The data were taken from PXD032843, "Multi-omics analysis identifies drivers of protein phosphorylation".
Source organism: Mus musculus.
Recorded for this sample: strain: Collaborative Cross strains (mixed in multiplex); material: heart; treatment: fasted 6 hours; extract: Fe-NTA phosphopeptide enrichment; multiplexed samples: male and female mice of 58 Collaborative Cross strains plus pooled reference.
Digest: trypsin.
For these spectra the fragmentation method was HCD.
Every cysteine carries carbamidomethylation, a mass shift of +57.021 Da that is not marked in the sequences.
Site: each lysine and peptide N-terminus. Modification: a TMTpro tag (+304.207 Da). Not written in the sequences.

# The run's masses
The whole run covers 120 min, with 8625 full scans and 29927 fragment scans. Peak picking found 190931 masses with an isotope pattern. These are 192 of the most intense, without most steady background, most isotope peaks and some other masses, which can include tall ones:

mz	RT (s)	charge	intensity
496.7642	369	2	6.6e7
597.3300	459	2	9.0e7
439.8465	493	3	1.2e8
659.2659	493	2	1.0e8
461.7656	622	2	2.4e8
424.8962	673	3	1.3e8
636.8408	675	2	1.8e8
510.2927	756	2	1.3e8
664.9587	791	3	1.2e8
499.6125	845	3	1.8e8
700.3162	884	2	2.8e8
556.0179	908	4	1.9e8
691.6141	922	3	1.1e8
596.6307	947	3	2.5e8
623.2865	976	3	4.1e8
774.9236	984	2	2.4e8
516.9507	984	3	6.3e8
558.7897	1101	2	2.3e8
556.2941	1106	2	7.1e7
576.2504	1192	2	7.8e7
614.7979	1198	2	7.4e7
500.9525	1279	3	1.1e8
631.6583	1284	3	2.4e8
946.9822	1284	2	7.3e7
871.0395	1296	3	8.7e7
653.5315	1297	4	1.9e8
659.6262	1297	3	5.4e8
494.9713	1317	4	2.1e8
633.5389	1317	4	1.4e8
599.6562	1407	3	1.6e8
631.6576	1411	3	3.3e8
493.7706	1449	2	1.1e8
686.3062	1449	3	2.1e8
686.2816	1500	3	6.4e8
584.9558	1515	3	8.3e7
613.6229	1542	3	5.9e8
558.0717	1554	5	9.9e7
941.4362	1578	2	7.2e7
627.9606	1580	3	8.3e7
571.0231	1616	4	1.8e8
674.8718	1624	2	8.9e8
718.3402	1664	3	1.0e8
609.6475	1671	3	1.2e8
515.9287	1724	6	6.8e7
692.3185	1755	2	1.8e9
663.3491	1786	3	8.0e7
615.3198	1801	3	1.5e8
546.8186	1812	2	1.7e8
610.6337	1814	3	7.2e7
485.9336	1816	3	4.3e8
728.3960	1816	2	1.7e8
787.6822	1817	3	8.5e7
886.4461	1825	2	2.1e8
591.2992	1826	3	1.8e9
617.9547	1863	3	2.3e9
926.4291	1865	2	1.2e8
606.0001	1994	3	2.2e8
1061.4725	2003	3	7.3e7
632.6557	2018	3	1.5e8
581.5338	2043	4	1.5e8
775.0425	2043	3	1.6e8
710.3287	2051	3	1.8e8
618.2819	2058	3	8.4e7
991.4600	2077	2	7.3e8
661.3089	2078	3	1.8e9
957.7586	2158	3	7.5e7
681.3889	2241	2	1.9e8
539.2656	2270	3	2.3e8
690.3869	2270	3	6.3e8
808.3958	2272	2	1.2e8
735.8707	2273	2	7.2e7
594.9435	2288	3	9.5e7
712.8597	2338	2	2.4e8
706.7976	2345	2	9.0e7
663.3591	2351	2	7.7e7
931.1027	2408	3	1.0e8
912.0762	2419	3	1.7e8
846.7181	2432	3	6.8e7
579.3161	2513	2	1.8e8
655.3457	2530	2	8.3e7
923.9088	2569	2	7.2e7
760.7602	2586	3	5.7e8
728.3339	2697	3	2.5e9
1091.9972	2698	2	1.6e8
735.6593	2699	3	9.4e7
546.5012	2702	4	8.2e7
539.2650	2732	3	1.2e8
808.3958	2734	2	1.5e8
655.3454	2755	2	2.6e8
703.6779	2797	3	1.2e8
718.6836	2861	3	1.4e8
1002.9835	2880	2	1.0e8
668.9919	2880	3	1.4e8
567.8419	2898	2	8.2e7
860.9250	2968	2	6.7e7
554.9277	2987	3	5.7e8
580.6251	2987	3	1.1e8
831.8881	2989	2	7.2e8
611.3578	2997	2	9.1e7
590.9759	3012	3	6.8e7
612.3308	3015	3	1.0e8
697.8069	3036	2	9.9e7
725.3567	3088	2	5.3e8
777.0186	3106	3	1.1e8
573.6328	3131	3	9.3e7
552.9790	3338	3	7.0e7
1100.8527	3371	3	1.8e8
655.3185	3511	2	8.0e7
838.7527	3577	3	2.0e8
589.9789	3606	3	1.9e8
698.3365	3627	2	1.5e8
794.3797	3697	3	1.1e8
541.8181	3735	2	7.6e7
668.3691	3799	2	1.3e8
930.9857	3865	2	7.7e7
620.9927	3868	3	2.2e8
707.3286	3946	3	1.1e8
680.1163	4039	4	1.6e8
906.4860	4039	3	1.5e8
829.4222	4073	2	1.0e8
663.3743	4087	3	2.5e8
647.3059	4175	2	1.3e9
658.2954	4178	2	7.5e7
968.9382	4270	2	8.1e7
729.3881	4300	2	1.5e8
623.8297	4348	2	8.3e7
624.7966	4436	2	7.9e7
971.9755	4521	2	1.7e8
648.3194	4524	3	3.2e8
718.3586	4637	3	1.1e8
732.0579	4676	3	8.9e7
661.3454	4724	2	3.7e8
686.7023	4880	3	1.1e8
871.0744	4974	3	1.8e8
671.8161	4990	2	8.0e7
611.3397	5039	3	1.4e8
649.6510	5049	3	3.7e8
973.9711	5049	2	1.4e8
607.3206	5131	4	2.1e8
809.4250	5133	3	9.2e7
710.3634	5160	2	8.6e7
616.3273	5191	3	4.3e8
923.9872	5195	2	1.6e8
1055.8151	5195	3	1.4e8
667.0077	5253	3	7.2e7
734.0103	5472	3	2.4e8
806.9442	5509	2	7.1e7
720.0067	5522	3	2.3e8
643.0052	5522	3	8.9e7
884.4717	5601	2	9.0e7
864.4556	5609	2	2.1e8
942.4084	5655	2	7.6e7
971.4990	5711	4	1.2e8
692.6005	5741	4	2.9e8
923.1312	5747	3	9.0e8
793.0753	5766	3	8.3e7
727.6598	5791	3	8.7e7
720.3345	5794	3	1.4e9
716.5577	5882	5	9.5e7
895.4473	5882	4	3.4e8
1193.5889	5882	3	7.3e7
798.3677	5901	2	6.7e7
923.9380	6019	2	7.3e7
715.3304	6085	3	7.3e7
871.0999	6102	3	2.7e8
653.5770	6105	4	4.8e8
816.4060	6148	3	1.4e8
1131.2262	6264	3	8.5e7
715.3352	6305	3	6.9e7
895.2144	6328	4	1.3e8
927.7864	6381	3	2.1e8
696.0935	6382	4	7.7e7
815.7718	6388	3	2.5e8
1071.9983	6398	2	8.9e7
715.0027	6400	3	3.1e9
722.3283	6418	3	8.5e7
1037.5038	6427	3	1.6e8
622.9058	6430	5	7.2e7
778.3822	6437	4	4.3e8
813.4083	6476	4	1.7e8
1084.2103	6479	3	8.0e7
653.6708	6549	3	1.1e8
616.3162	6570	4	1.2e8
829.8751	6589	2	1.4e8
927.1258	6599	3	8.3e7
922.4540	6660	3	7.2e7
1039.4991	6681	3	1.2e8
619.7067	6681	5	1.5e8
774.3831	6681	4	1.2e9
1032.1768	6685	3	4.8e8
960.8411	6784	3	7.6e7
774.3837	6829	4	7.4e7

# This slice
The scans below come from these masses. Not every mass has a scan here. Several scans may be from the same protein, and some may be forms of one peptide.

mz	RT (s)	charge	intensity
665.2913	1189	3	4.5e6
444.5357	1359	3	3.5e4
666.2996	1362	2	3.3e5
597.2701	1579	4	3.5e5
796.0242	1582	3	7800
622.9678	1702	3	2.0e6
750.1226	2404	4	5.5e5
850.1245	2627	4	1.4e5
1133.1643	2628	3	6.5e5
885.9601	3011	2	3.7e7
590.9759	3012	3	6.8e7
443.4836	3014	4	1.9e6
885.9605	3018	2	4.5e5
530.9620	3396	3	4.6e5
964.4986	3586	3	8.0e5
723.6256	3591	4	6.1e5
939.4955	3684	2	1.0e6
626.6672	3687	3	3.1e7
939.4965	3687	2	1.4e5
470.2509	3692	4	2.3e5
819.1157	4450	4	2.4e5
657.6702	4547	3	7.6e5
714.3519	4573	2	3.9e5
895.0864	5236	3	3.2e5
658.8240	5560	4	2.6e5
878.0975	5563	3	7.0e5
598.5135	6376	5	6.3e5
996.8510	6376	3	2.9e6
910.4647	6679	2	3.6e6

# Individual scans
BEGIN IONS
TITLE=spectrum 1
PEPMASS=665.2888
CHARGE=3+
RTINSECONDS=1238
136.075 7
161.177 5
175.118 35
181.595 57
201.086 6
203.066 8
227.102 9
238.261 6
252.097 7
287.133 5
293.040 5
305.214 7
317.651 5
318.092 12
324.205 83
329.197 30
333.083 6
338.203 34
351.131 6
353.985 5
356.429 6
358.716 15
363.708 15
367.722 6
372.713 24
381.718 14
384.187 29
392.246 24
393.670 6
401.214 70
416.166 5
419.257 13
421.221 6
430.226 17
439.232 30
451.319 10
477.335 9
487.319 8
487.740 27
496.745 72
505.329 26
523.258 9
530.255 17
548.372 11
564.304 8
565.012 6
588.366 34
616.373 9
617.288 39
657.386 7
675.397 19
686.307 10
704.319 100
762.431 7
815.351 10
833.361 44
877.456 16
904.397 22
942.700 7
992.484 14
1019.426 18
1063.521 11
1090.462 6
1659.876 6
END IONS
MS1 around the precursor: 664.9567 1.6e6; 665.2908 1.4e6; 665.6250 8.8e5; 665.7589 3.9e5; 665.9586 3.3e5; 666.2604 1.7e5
Peak identities: y1 (175.118); y3 (401.214); y4 (530.255); y5 (617.288); y6 (704.319); y7 (833.361); y8 (904.397); y9 (1019.426); b1 (392.246); b2 (505.329); b7 (1090.462); y2-NH3 (287.133); y3-NH3 (384.187); y6-H2O (686.307); y7-H2O (815.351); b2-H2O (487.319); b3-H3PO4 (588.366); b4-H3PO4 (675.397); b5-H3PO4 (762.431); b6-H3PO4 (877.456); b7-H3PO4 (992.484); b8-H3PO4 (1063.521); a2 (477.335); int(AE) (201.086); int(SD) (203.066); int(EP) (227.102); int(SDD) (318.092); tag ion (305.214)
First choice: SLT[Phospho]SSDDAESSEPER, probability 0.45 / SLTS[Phospho]SDDAESSEPER, probability 0.45
Too few site-determining ions to place the modification firmly.

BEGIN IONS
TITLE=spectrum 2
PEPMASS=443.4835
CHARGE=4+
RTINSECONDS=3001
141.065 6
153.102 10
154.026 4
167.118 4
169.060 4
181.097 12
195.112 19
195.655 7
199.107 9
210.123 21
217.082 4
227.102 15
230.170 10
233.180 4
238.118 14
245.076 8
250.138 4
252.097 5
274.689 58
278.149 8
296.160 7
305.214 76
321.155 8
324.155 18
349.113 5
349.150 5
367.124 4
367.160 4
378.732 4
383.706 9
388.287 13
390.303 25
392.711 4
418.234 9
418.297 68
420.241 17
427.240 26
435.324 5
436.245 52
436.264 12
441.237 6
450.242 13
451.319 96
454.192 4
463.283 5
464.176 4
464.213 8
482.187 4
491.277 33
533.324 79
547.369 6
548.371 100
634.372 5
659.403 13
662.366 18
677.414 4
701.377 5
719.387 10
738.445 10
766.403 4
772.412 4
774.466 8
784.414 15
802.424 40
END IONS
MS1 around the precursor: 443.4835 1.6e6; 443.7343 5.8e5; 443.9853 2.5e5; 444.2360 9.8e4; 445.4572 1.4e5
Peak identities: y1 (451.319); y2 (548.371); y2²⁺ (274.689); y3 (677.414); y4 (774.466); y5²⁺ (436.264); b1 (418.297); b2 (533.324); b3 (662.366); b4 (719.387); y3-H2O (659.403); y4-H2O²⁺ (378.732); b4-H2O (701.377); b5-H3PO4 (802.424); a1 (390.303); a3 (634.372); int(PP-CO) (167.118); int(PP) (195.112); int(PE-CO) (199.107); int(DE-CO) (217.082); int(PE) (227.102); int(DE) (245.076); int(PPE) (324.155); tag ion (305.214)
First choice: LDEGT[Phospho]PPEPK, probability 0.99

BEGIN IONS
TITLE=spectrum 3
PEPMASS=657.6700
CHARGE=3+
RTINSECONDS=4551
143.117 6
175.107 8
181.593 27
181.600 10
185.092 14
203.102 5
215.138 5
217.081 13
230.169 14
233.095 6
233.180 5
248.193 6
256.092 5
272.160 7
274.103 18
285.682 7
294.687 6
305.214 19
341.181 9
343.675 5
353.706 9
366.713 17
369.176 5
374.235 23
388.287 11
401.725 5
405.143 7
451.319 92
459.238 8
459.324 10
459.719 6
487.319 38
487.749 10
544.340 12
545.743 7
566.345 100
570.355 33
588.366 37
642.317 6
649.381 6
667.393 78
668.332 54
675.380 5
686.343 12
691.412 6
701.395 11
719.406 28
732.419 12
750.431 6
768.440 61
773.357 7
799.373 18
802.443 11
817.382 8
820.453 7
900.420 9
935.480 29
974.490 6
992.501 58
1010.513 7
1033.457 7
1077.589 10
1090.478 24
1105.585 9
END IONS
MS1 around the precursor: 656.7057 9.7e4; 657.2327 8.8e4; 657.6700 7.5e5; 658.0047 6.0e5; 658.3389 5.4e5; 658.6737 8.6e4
Peak identities: y1 (451.319); y2 (566.345); y3 (667.393); y4 (768.440); b3 (686.343); b4 (817.382); b6 (1033.457); b7 (1090.478); y3-H2O (649.381); y4-H2O (750.431); b2-H3PO4 (487.319); b3-H3PO4 (588.366); b3-H2O (668.332); b4-H3PO4 (719.406); b4-H2O (799.373); b5-H3PO4 (820.453); b5-H2O (900.420); b6-H3PO4 (935.480); b7-H3PO4 (992.501); b8-H3PO4 (1105.585); int(TT-CO) (175.107); int(TT-H2O) (185.092); int(TT) (203.102); int(IT) (215.138); int(TD) (217.081); int(TM) (233.095); int(TDG-H2O) (256.092); int(GLT) (272.160); int(TDG) (274.103); int(MTDG) (405.143); tag ion (305.214)
First choice: S[Phospho]ITMTDGLTTDK, probability 0.99

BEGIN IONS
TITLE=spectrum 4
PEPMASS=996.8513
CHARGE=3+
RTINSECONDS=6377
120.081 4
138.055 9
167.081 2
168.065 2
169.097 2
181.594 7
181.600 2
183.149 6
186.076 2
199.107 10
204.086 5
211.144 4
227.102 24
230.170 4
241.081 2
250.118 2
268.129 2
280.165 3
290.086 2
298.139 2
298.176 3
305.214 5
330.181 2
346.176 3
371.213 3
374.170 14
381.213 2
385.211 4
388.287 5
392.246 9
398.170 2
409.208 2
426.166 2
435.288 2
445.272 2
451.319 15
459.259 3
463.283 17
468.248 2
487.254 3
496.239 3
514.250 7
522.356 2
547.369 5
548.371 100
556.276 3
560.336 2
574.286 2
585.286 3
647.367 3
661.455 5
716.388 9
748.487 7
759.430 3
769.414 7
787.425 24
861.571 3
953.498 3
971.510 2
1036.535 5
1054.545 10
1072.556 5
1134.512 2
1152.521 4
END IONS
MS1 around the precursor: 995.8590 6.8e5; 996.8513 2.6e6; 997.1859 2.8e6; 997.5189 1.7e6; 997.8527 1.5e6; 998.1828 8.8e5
Peak identities: y1 (451.319); y2 (548.371); y3 (661.455); y4 (748.487); y5 (861.571); b1 (392.246); b2 (463.283); b3 (560.336); b4 (647.367); b2-H2O (445.272); b5-H3PO4 (716.388); b6-H3PO4 (787.425); b8-H3PO4 (971.510); b9-H3PO4 (1072.556); b9-H2O (1152.521); a2 (435.288); int(AP) (169.097); int(PL-CO) (183.149); int(TP) (199.107); int(PL) (211.144); int(PE) (227.102); int(PLS-H2O) (280.165); int(APE) (298.139); int(PLS) (298.176); int(PEF) (374.170); int(PEFL) (487.254); int(PLSTD) (514.250); int(PEFLS) (574.286); int(PLSTDA) (585.286); imm(F) (120.081); tag ion (305.214)
First choice: SAPSS[Phospho]APSTPLSTDAPEFLSIPK, probability 0.75 / SAPSSAPST[Phospho]PLSTDAPEFLSIPK, probability 0.10 / SAPSSAPS[Phospho]TPLSTDAPEFLSIPK, probability 0.10
Too few site-determining ions to place the modification firmly.

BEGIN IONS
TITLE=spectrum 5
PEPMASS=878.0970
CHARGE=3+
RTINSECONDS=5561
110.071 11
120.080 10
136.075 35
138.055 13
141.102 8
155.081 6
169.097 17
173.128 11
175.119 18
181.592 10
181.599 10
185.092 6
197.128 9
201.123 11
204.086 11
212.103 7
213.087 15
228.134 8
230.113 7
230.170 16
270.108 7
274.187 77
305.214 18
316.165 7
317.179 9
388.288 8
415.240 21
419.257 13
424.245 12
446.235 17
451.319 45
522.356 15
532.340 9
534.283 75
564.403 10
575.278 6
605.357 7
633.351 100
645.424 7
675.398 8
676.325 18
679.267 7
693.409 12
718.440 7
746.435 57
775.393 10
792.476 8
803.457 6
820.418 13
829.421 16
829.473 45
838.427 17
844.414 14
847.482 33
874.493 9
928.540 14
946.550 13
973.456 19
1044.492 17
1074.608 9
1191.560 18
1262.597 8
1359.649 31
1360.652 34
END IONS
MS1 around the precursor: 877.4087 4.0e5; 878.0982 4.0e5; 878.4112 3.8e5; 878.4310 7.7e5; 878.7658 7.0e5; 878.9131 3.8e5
Peak identities: y1 (175.119); y2 (274.187); y4 (446.235); y5 (575.278); y6 (676.325); y7 (775.393); b1 (419.257); b2 (534.283); b3 (633.351); b4 (746.435); b5 (847.482); b6 (946.550); b7 (1074.608); y8-H3PO4 (844.414); y9-H3PO4 (973.456); y10-H3PO4 (1044.492); y11-H3PO4 (1191.560); y12-H3PO4 (1262.597); y13-H3PO4 (1359.649); b5-H2O (829.473); b6-H2O (928.540); a3 (605.357); a4 (718.440); int(PA-CO) (141.102); int(PA) (169.097); int(TV-CO) (173.128); int(TV) (201.123); int(QT-H2O) (212.103); int(VQ) (228.134); int(QT) (230.113); int(PAF) (316.165); imm(F) (120.080); tag ion (305.214); y13-H3PO4 13C (1360.652)
First choice: NDVITVQTPAFAES[Phospho]VTEGDVR, probability 0.99

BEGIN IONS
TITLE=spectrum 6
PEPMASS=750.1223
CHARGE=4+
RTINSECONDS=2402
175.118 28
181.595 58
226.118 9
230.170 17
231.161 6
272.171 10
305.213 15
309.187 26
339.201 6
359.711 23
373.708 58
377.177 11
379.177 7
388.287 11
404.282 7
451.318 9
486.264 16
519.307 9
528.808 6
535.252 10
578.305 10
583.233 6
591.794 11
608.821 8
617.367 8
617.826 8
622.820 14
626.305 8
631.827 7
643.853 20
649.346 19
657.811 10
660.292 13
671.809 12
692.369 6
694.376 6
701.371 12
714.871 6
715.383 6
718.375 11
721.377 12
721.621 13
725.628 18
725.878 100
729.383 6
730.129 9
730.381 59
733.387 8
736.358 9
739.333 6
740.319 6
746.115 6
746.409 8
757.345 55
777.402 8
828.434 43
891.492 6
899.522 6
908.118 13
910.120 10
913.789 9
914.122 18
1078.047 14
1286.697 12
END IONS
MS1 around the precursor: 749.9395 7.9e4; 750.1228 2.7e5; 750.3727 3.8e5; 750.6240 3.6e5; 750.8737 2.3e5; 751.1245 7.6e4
Peak identities: y1 (175.118); y3 (377.177); y6 (660.292); y7 (757.345); y7²⁺ (379.177); y9 (1286.697); y9²⁺ (643.853); y10²⁺ (694.376); y13²⁺ (828.434); b1²⁺ (231.161); b6²⁺ (535.252); b7²⁺ (591.794); b8²⁺ (671.809); y7-H2O (739.333); y7-NH3 (740.319); b3-H3PO4 (617.367); b3-H3PO4²⁺ (309.187); b4-H3PO4 (746.409); b4-H3PO4²⁺ (373.708); b6-H3PO4²⁺ (486.264); b8-H3PO4²⁺ (622.820); precursor-H3PO4⁴⁺ (725.628); int(PQL) (339.201); int(PPGESD) (583.233); int(PGNTPK) (899.522); tag ion (305.213)
First choice: RSS[Phospho]EPQLCPGNTPKPPGESDR, probability 0.75 / RS[Phospho]SEPQLCPGNTPKPPGESDR, probability 0.20
Too few site-determining ions to place the modification firmly.

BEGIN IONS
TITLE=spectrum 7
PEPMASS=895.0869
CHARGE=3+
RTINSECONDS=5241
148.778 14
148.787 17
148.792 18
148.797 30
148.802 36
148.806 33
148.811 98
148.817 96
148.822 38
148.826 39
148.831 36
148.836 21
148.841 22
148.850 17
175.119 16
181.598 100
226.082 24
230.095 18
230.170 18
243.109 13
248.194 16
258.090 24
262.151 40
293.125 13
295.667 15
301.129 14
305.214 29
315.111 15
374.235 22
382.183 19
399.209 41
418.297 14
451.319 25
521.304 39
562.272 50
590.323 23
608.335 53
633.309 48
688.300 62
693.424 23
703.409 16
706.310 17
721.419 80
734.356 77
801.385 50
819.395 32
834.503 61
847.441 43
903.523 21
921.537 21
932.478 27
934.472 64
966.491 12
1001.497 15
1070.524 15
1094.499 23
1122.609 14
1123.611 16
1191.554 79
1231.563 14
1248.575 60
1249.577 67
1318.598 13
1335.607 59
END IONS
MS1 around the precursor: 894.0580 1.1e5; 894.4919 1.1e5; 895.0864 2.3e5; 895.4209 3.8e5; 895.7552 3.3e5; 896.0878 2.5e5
Peak identities: y1 (175.119); y2 (262.151); y3 (399.209); y4 (562.272); y5 (633.309); y6 (734.356); y7 (847.441); y8 (934.472); y9 (1094.499); y10 (1191.554); y11 (1248.575); y12 (1335.607); b3 (706.310); b4 (819.395); b5 (932.478); y3-NH3 (382.183); b2-H3PO4 (521.304); b3-H3PO4 (608.335); b3-H2O (688.300); b4-H3PO4 (721.419); b4-H2O (801.385); b5-H3PO4 (834.503); b6-H3PO4 (921.537); b6-H2O (1001.497); b8-H3PO4 (1122.609); int(PC-CO) (230.095); int(NQ) (243.109); int(PC) (258.090); int(YH) (301.129); int(GPC) (315.111); tag ion (305.214); b8-H3PO4 13C (1123.611); y11 13C (1249.577)
First choice: S[Phospho]FSLLSSNQSGPCSLTAYHSR, probability 0.99

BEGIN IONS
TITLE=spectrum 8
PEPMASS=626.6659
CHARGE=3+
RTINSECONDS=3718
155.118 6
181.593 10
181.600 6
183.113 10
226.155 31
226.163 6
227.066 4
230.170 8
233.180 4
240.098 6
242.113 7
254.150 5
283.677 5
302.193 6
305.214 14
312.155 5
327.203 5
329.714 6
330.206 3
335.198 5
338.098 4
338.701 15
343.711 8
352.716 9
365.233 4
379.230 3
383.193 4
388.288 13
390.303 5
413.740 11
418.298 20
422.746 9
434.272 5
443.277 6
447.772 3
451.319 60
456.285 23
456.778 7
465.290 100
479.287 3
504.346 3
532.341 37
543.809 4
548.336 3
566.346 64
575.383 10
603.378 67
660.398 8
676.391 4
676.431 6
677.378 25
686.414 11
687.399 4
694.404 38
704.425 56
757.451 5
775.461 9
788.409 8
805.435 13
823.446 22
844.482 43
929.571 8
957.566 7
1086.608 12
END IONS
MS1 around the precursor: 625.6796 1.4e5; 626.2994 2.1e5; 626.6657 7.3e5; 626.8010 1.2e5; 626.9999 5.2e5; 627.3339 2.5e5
Peak identities: y1 (451.319); y1²⁺ (226.163); y2 (566.346); y2²⁺ (283.677); y3 (694.404); y4 (823.446); b1 (418.298); b2 (532.341); b3 (603.378); b4 (704.425); b5 (775.461); y2-H2O (548.336); y3-H2O (676.391); y3-NH3 (677.378); y3-H2O²⁺ (338.701); y4-H2O (805.435); b4-H2O (686.414); b4-NH3 (687.399); b5-H2O (757.451); b6-H3PO4 (844.482); b7-H3PO4 (957.566); b8-H3PO4 (1086.608); a1 (390.303); a2 (504.346); a3 (575.383); a4 (676.431); tag ion (305.214)
First choice: LNATAS[Phospho]LEQDK, probability 0.99

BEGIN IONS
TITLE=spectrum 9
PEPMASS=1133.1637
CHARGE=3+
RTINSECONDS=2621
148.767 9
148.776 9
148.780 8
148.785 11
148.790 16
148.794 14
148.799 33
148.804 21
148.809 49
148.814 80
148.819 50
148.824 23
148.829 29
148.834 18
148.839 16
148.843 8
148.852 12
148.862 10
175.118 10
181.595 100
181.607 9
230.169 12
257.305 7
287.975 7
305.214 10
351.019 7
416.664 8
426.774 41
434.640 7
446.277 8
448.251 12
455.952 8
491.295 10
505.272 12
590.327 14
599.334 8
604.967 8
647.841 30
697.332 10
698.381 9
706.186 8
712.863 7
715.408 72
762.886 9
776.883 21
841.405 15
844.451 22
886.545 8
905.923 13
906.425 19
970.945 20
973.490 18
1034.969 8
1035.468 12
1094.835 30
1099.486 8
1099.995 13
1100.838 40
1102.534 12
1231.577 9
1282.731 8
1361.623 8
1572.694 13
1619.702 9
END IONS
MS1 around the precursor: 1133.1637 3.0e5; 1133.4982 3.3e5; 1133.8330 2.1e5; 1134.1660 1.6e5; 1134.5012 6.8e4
Peak identities: y1 (175.118); y4 (448.251); y5 (505.272); y7 (715.408); y8 (844.451); y9 (973.490); y10 (1102.534); y11 (1231.577); b2²⁺ (426.774); b3²⁺ (491.295); y7-NH3 (698.381); b5-H3PO4²⁺ (590.327); b6-H3PO4²⁺ (647.841); b8-H3PO4²⁺ (776.883); b9-H3PO4²⁺ (841.405); b10-H3PO4²⁺ (905.923); b12-H3PO4²⁺ (1034.969); b13-H3PO4²⁺ (1099.486); tag ion (305.214); b10-H3PO4²⁺ 13C (906.425); b12-H3PO4²⁺ 13C (1035.468); b13-H3PO4²⁺ 13C (1099.995)
First choice: KDEES[Phospho]DEEEEEEEEEEPLGATTR, probability 0.99

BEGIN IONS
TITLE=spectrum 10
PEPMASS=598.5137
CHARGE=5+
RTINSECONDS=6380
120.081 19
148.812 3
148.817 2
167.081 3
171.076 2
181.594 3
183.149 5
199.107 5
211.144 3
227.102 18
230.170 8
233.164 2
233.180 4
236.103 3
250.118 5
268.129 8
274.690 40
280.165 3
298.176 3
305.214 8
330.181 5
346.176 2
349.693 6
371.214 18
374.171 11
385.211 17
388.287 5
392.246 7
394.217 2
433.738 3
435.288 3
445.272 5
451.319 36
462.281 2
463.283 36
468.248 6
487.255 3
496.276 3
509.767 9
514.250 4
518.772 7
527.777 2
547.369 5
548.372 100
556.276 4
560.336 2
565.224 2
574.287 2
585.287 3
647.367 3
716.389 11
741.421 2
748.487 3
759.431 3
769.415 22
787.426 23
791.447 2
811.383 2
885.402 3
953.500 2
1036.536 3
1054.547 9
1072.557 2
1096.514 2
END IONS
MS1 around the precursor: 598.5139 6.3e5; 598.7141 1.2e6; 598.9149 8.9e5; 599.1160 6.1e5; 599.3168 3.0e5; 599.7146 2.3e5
Peak identities: y1 (451.319); y2 (548.372); y2²⁺ (274.690); y4 (748.487); b1 (392.246); b2 (463.283); b3 (560.336); b4 (647.367); b6 (885.402); b2-H2O (445.272); b5-H3PO4 (716.389); b6-H3PO4 (787.426); b9-H3PO4 (1072.557); a2 (435.288); int(PL-CO) (183.149); int(TP) (199.107); int(PL) (211.144); int(PE) (227.102); int(PLS-H2O) (280.165); int(PLS) (298.176); int(PEF) (374.171); int(PEFL) (487.255); int(PSTPL) (496.276); int(PLSTD) (514.250); int(PEFLS) (574.287); int(PLSTDA) (585.287); imm(F) (120.081); tag ion (305.214)
First choice: SAPSS[Phospho]APSTPLSTDAPEFLSIPK, probability 0.85 / none of these, probability 0.15

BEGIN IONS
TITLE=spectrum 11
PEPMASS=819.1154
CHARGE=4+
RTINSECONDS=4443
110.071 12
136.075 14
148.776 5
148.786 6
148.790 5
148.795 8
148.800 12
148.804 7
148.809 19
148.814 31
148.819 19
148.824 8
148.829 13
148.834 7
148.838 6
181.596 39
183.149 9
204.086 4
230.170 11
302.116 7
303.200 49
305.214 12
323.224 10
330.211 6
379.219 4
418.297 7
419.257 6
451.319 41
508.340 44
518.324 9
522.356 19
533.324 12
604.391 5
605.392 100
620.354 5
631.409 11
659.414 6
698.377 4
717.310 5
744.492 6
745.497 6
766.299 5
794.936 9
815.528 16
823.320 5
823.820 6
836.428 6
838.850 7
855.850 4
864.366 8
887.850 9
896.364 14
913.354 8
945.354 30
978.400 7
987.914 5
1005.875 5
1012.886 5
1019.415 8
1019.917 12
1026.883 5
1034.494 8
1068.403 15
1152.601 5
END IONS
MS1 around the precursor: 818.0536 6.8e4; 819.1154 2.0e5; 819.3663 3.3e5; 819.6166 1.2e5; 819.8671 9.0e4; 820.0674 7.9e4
Peak identities: y1 (451.319); y2 (508.340); y3 (605.392); y3²⁺ (303.200); y5 (815.528); b1 (418.297); b2 (533.324); b3 (620.354); b5 (836.428); b10²⁺ (766.299); b11²⁺ (823.320); b13²⁺ (945.354); b14²⁺ (1026.883); b7-CH4SO (1034.494); b10-H3PO4²⁺ (717.310); b12-H3PO4²⁺ (838.850); b13-H3PO4²⁺ (896.364); b15-H2O²⁺ (1068.403); imm(H) (110.071); imm(Y) (136.075); tag ion (305.214); b11²⁺ 13C (823.820)
First choice: LDSSEM[Oxidation]DHS[Phospho]ENEDYTMSSPLPGK, probability 0.80 / LDSS[Phospho]EM[Oxidation]DHSENEDYTMSSPLPGK, probability 0.15
Too few site-determining ions to place the modification firmly.

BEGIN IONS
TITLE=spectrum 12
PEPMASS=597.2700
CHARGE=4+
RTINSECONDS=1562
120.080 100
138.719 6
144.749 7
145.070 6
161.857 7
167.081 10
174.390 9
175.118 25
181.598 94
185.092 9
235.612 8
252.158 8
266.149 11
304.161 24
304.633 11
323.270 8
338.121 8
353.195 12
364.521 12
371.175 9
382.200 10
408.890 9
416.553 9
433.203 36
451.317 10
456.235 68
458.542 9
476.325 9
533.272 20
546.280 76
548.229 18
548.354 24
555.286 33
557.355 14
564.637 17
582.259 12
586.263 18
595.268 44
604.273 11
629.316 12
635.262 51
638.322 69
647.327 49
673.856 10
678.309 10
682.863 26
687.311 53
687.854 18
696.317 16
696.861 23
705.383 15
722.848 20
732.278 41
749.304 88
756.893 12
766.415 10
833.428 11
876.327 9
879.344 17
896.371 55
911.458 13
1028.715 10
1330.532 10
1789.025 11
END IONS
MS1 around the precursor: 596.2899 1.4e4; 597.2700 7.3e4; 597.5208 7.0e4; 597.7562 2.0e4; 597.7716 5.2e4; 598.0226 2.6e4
Peak identities: y1 (175.118); y2 (304.161); y3 (433.203); y4 (548.229); y5 (635.262); y6 (749.304); y7 (896.371); b3 (705.383); b3²⁺ (353.195); b7²⁺ (604.273); b9²⁺ (696.317); y6-NH3 (732.278); y7-NH3 (879.344); b5-H3PO4 (911.458); b5-H3PO4²⁺ (456.235); b7-H3PO4²⁺ (555.286); b7-H2O²⁺ (595.268); b9-H3PO4²⁺ (647.327); b9-H2O²⁺ (687.311); b10-H3PO4²⁺ (696.861); int(PS-H2O) (167.081); int(PS) (185.092); imm(F) (120.080)
First choice: ERDHS[Phospho]PTPSVFNSDEER, probability 0.99

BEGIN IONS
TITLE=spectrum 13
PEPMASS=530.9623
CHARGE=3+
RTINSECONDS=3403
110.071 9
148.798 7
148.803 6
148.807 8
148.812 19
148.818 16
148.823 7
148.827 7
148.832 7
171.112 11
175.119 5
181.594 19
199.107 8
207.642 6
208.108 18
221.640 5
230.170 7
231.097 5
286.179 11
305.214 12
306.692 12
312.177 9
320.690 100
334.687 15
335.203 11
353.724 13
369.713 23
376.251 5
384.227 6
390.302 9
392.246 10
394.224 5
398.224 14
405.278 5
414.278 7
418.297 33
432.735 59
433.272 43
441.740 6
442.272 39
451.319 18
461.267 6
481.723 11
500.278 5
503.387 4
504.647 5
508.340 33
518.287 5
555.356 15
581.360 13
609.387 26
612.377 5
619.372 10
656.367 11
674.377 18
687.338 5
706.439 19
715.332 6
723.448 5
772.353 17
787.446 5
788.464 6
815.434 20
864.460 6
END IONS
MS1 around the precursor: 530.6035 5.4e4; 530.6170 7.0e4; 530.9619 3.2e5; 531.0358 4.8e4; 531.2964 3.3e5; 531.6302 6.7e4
Peak identities: y1 (451.319); y2 (508.340); y3 (609.387); y4 (706.439); y4²⁺ (353.724); b1 (392.246); b4 (715.332); b5 (772.353); b2-H3PO4 (461.267); b3-H3PO4 (518.287); b5-H3PO4 (674.377); a4 (687.338); tag ion (305.214)
First choice: SS[Phospho]GVGLPTGK, probability 0.98

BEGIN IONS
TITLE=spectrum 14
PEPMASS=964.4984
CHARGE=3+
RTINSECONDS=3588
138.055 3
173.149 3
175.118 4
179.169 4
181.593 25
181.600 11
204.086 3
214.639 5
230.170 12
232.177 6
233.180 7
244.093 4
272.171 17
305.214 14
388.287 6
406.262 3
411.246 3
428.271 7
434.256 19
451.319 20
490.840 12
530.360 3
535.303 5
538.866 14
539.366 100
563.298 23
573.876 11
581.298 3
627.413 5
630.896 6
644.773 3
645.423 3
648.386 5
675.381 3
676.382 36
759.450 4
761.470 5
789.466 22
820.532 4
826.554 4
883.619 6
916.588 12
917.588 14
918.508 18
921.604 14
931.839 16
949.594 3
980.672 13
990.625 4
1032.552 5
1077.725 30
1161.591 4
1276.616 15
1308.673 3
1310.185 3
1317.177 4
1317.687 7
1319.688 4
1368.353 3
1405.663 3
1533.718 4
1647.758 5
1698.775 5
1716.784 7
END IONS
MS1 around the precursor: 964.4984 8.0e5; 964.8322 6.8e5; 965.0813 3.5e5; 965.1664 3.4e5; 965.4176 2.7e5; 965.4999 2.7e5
Peak identities: y1 (451.319); y2 (883.619); y3 (980.672); y3²⁺ (490.840); y4 (1077.725); y4²⁺ (539.366); b1 (434.256); b2 (563.298); b3 (676.382); b4 (789.466); b5 (918.508); b6 (1032.552); b7 (1161.591); b8 (1276.616); b9 (1405.663); b10 (1533.718); b11 (1647.758); y5-H3PO4²⁺ (573.876); y6-H3PO4²⁺ (630.896); y8-H3PO4²⁺ (759.450); b12-H3PO4 (1716.784); a1 (406.262); a2 (535.303); a3 (648.386); a4 (761.470); precursor-H3PO4³⁺ (931.839); int(EN) (244.093); int(PK) (530.360); int(PPK) (627.413); tag ion (305.214)
First choice: EELLENEDEQNS[Phospho]PPKK, probability 0.99

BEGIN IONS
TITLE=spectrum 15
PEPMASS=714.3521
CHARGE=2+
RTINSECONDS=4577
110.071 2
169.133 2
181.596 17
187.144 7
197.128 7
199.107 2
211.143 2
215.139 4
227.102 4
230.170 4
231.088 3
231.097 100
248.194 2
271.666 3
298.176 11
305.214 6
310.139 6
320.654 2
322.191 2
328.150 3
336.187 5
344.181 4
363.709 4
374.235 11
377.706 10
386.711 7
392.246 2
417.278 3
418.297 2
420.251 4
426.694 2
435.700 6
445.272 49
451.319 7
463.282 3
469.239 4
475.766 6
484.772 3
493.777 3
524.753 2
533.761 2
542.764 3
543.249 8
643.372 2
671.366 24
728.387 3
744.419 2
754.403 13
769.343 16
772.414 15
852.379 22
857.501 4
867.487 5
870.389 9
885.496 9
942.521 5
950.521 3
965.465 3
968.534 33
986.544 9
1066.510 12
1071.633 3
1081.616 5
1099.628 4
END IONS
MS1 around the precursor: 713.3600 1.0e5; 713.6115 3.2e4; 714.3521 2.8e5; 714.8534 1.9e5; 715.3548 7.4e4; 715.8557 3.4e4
Peak identities: y2 (231.097); y3 (344.181); b2 (543.249); b4 (769.343); b5 (870.389); b2-H3PO4 (445.272); b4-H3PO4 (671.366); b5-H3PO4 (772.414); b5-H2O (852.379); b6-H3PO4 (885.496); b6-H2O (965.465); b7-H3PO4 (986.544); b7-H2O (1066.510); b8-H3PO4 (1099.628); int(TL-CO) (187.144); int(TL-H2O) (197.128); int(PE-CO) (199.107); int(LP) (211.143); int(TL) (215.139); int(PE) (227.102); int(PET-H2O) (310.139); int(PET) (328.150); tag ion (305.214)
First choice: S[Phospho]APETLTLPD, probability 0.99

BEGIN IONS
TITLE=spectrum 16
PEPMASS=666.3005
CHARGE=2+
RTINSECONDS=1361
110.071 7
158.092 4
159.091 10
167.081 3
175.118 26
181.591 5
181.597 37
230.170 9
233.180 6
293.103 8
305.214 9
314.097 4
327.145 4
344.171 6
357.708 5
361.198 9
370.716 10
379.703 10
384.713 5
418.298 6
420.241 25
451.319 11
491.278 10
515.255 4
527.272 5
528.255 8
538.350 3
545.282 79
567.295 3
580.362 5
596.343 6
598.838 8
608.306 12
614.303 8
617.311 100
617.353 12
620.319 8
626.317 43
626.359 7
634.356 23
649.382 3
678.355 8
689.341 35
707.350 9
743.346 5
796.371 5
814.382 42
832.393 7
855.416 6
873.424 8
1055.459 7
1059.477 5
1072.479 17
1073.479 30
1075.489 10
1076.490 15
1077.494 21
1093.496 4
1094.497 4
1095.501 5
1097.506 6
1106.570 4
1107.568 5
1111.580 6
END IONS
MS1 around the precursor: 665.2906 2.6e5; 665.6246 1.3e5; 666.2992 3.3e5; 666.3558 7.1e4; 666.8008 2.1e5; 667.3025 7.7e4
Peak identities: y1 (175.118); y2 (361.198); y4 (545.282); b1 (420.241); b2 (491.278); b3 (620.319); y1-NH3 (158.092); y2-NH3 (344.171); y4-H2O (527.272); y4-NH3 (528.255); y5-H3PO4 (614.303); y6-H3PO4 (743.346); y7-H3PO4 (814.382); b4-H3PO4 (689.341); b6-H3PO4 (873.424); precursor-H3PO4²⁺ (617.311); imm(W) (159.091); tag ion (305.214)
First choice: DAES[Phospho]PSWR, probability 0.99

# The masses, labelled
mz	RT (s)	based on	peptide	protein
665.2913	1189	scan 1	SLT[Phospho]SSDDAESSEPER (site uncertain)	Bod1l
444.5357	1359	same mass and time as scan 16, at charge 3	DAES[Phospho]PSWR	Myo1c
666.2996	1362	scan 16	DAES[Phospho]PSWR	Myo1c
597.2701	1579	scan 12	ERDHS[Phospho]PTPSVFNSDEER	Fip1l1
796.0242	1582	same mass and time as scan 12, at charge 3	ERDHS[Phospho]PTPSVFNSDEER	Fip1l1
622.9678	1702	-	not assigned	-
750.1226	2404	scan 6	RSS[Phospho]EPQLCPGNTPKPPGESDR (site uncertain)	Sh2d3c
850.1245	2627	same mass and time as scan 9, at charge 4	KDEES[Phospho]DEEEEEEEEEEPLGATTR	Bod1l
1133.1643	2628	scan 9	KDEES[Phospho]DEEEEEEEEEEPLGATTR	Bod1l
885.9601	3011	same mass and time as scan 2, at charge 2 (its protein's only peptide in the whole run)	LDEGT[Phospho]PPEPK	Tln2 (rests on one peptide)
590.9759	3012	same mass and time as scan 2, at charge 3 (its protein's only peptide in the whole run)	LDEGT[Phospho]PPEPK	Tln2 (rests on one peptide)
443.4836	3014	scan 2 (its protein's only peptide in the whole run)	LDEGT[Phospho]PPEPK	Tln2 (rests on one peptide)
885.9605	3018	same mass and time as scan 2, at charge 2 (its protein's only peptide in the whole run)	LDEGT[Phospho]PPEPK	Tln2 (rests on one peptide)
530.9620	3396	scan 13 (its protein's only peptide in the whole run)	SS[Phospho]GVGLPTGK	Dgkz (rests on one peptide)
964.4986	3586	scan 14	EELLENEDEQNS[Phospho]PPKK	Pds5b
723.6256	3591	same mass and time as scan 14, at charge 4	EELLENEDEQNS[Phospho]PPKK	Pds5b
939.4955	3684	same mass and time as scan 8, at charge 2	LNATAS[Phospho]LEQDK	Wfs1
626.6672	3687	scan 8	LNATAS[Phospho]LEQDK	Wfs1
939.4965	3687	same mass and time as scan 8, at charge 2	LNATAS[Phospho]LEQDK	Wfs1
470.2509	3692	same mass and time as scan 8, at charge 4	LNATAS[Phospho]LEQDK	Wfs1
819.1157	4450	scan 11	LDSSEM[Oxidation]DHS[Phospho]ENEDYTMSSPLPGK (site uncertain)	Pds5b
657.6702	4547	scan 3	S[Phospho]ITMTDGLTTDK	Sh2d3c
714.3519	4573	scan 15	S[Phospho]APETLTLPD	Pitpnc1
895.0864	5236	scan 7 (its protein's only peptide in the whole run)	S[Phospho]FSLLSSNQSGPCSLTAYHSR	Ifngr1 (rests on one peptide)
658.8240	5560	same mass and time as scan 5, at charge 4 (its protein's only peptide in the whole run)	NDVITVQTPAFAES[Phospho]VTEGDVR	Dlst (rests on one peptide)
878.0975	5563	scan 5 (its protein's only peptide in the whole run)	NDVITVQTPAFAES[Phospho]VTEGDVR	Dlst (rests on one peptide)
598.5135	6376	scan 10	SAPSS[Phospho]APSTPLSTDAPEFLSIPK	Pitpnc1
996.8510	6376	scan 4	SAPSS[Phospho]APSTPLSTDAPEFLSIPK (site uncertain)	Pitpnc1
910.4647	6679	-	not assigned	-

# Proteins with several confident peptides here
- Scans 1 and 9: 2 peptides of Biorientation of chromosomes in cell division protein 1-like 1 (Bod1l, E9Q6J5). These scans cover residues 2888-2902 and 2916-2938 of its 3032 residues.
- Scans 3 and 6: 2 peptides of SH2 domain-containing protein 3C (Sh2d3c, Q9QZS8). These scans cover residues 354-365 and 440-460 of its 854 residues.
- Scans 4, 10 and 15: 2 peptides of Cytoplasmic phosphatidylinositol transfer protein 1 (Pitpnc1, Q8K4R4). These scans cover residues 270-292 and 299-308 of its 332 residues.
- Scans 11 and 14: 2 peptides of Sister chromatid cohesion protein PDS5 homolog B (Pds5b, Q4VA53). These scans cover residues 1174-1196 and 1270-1285 of its 1446 residues.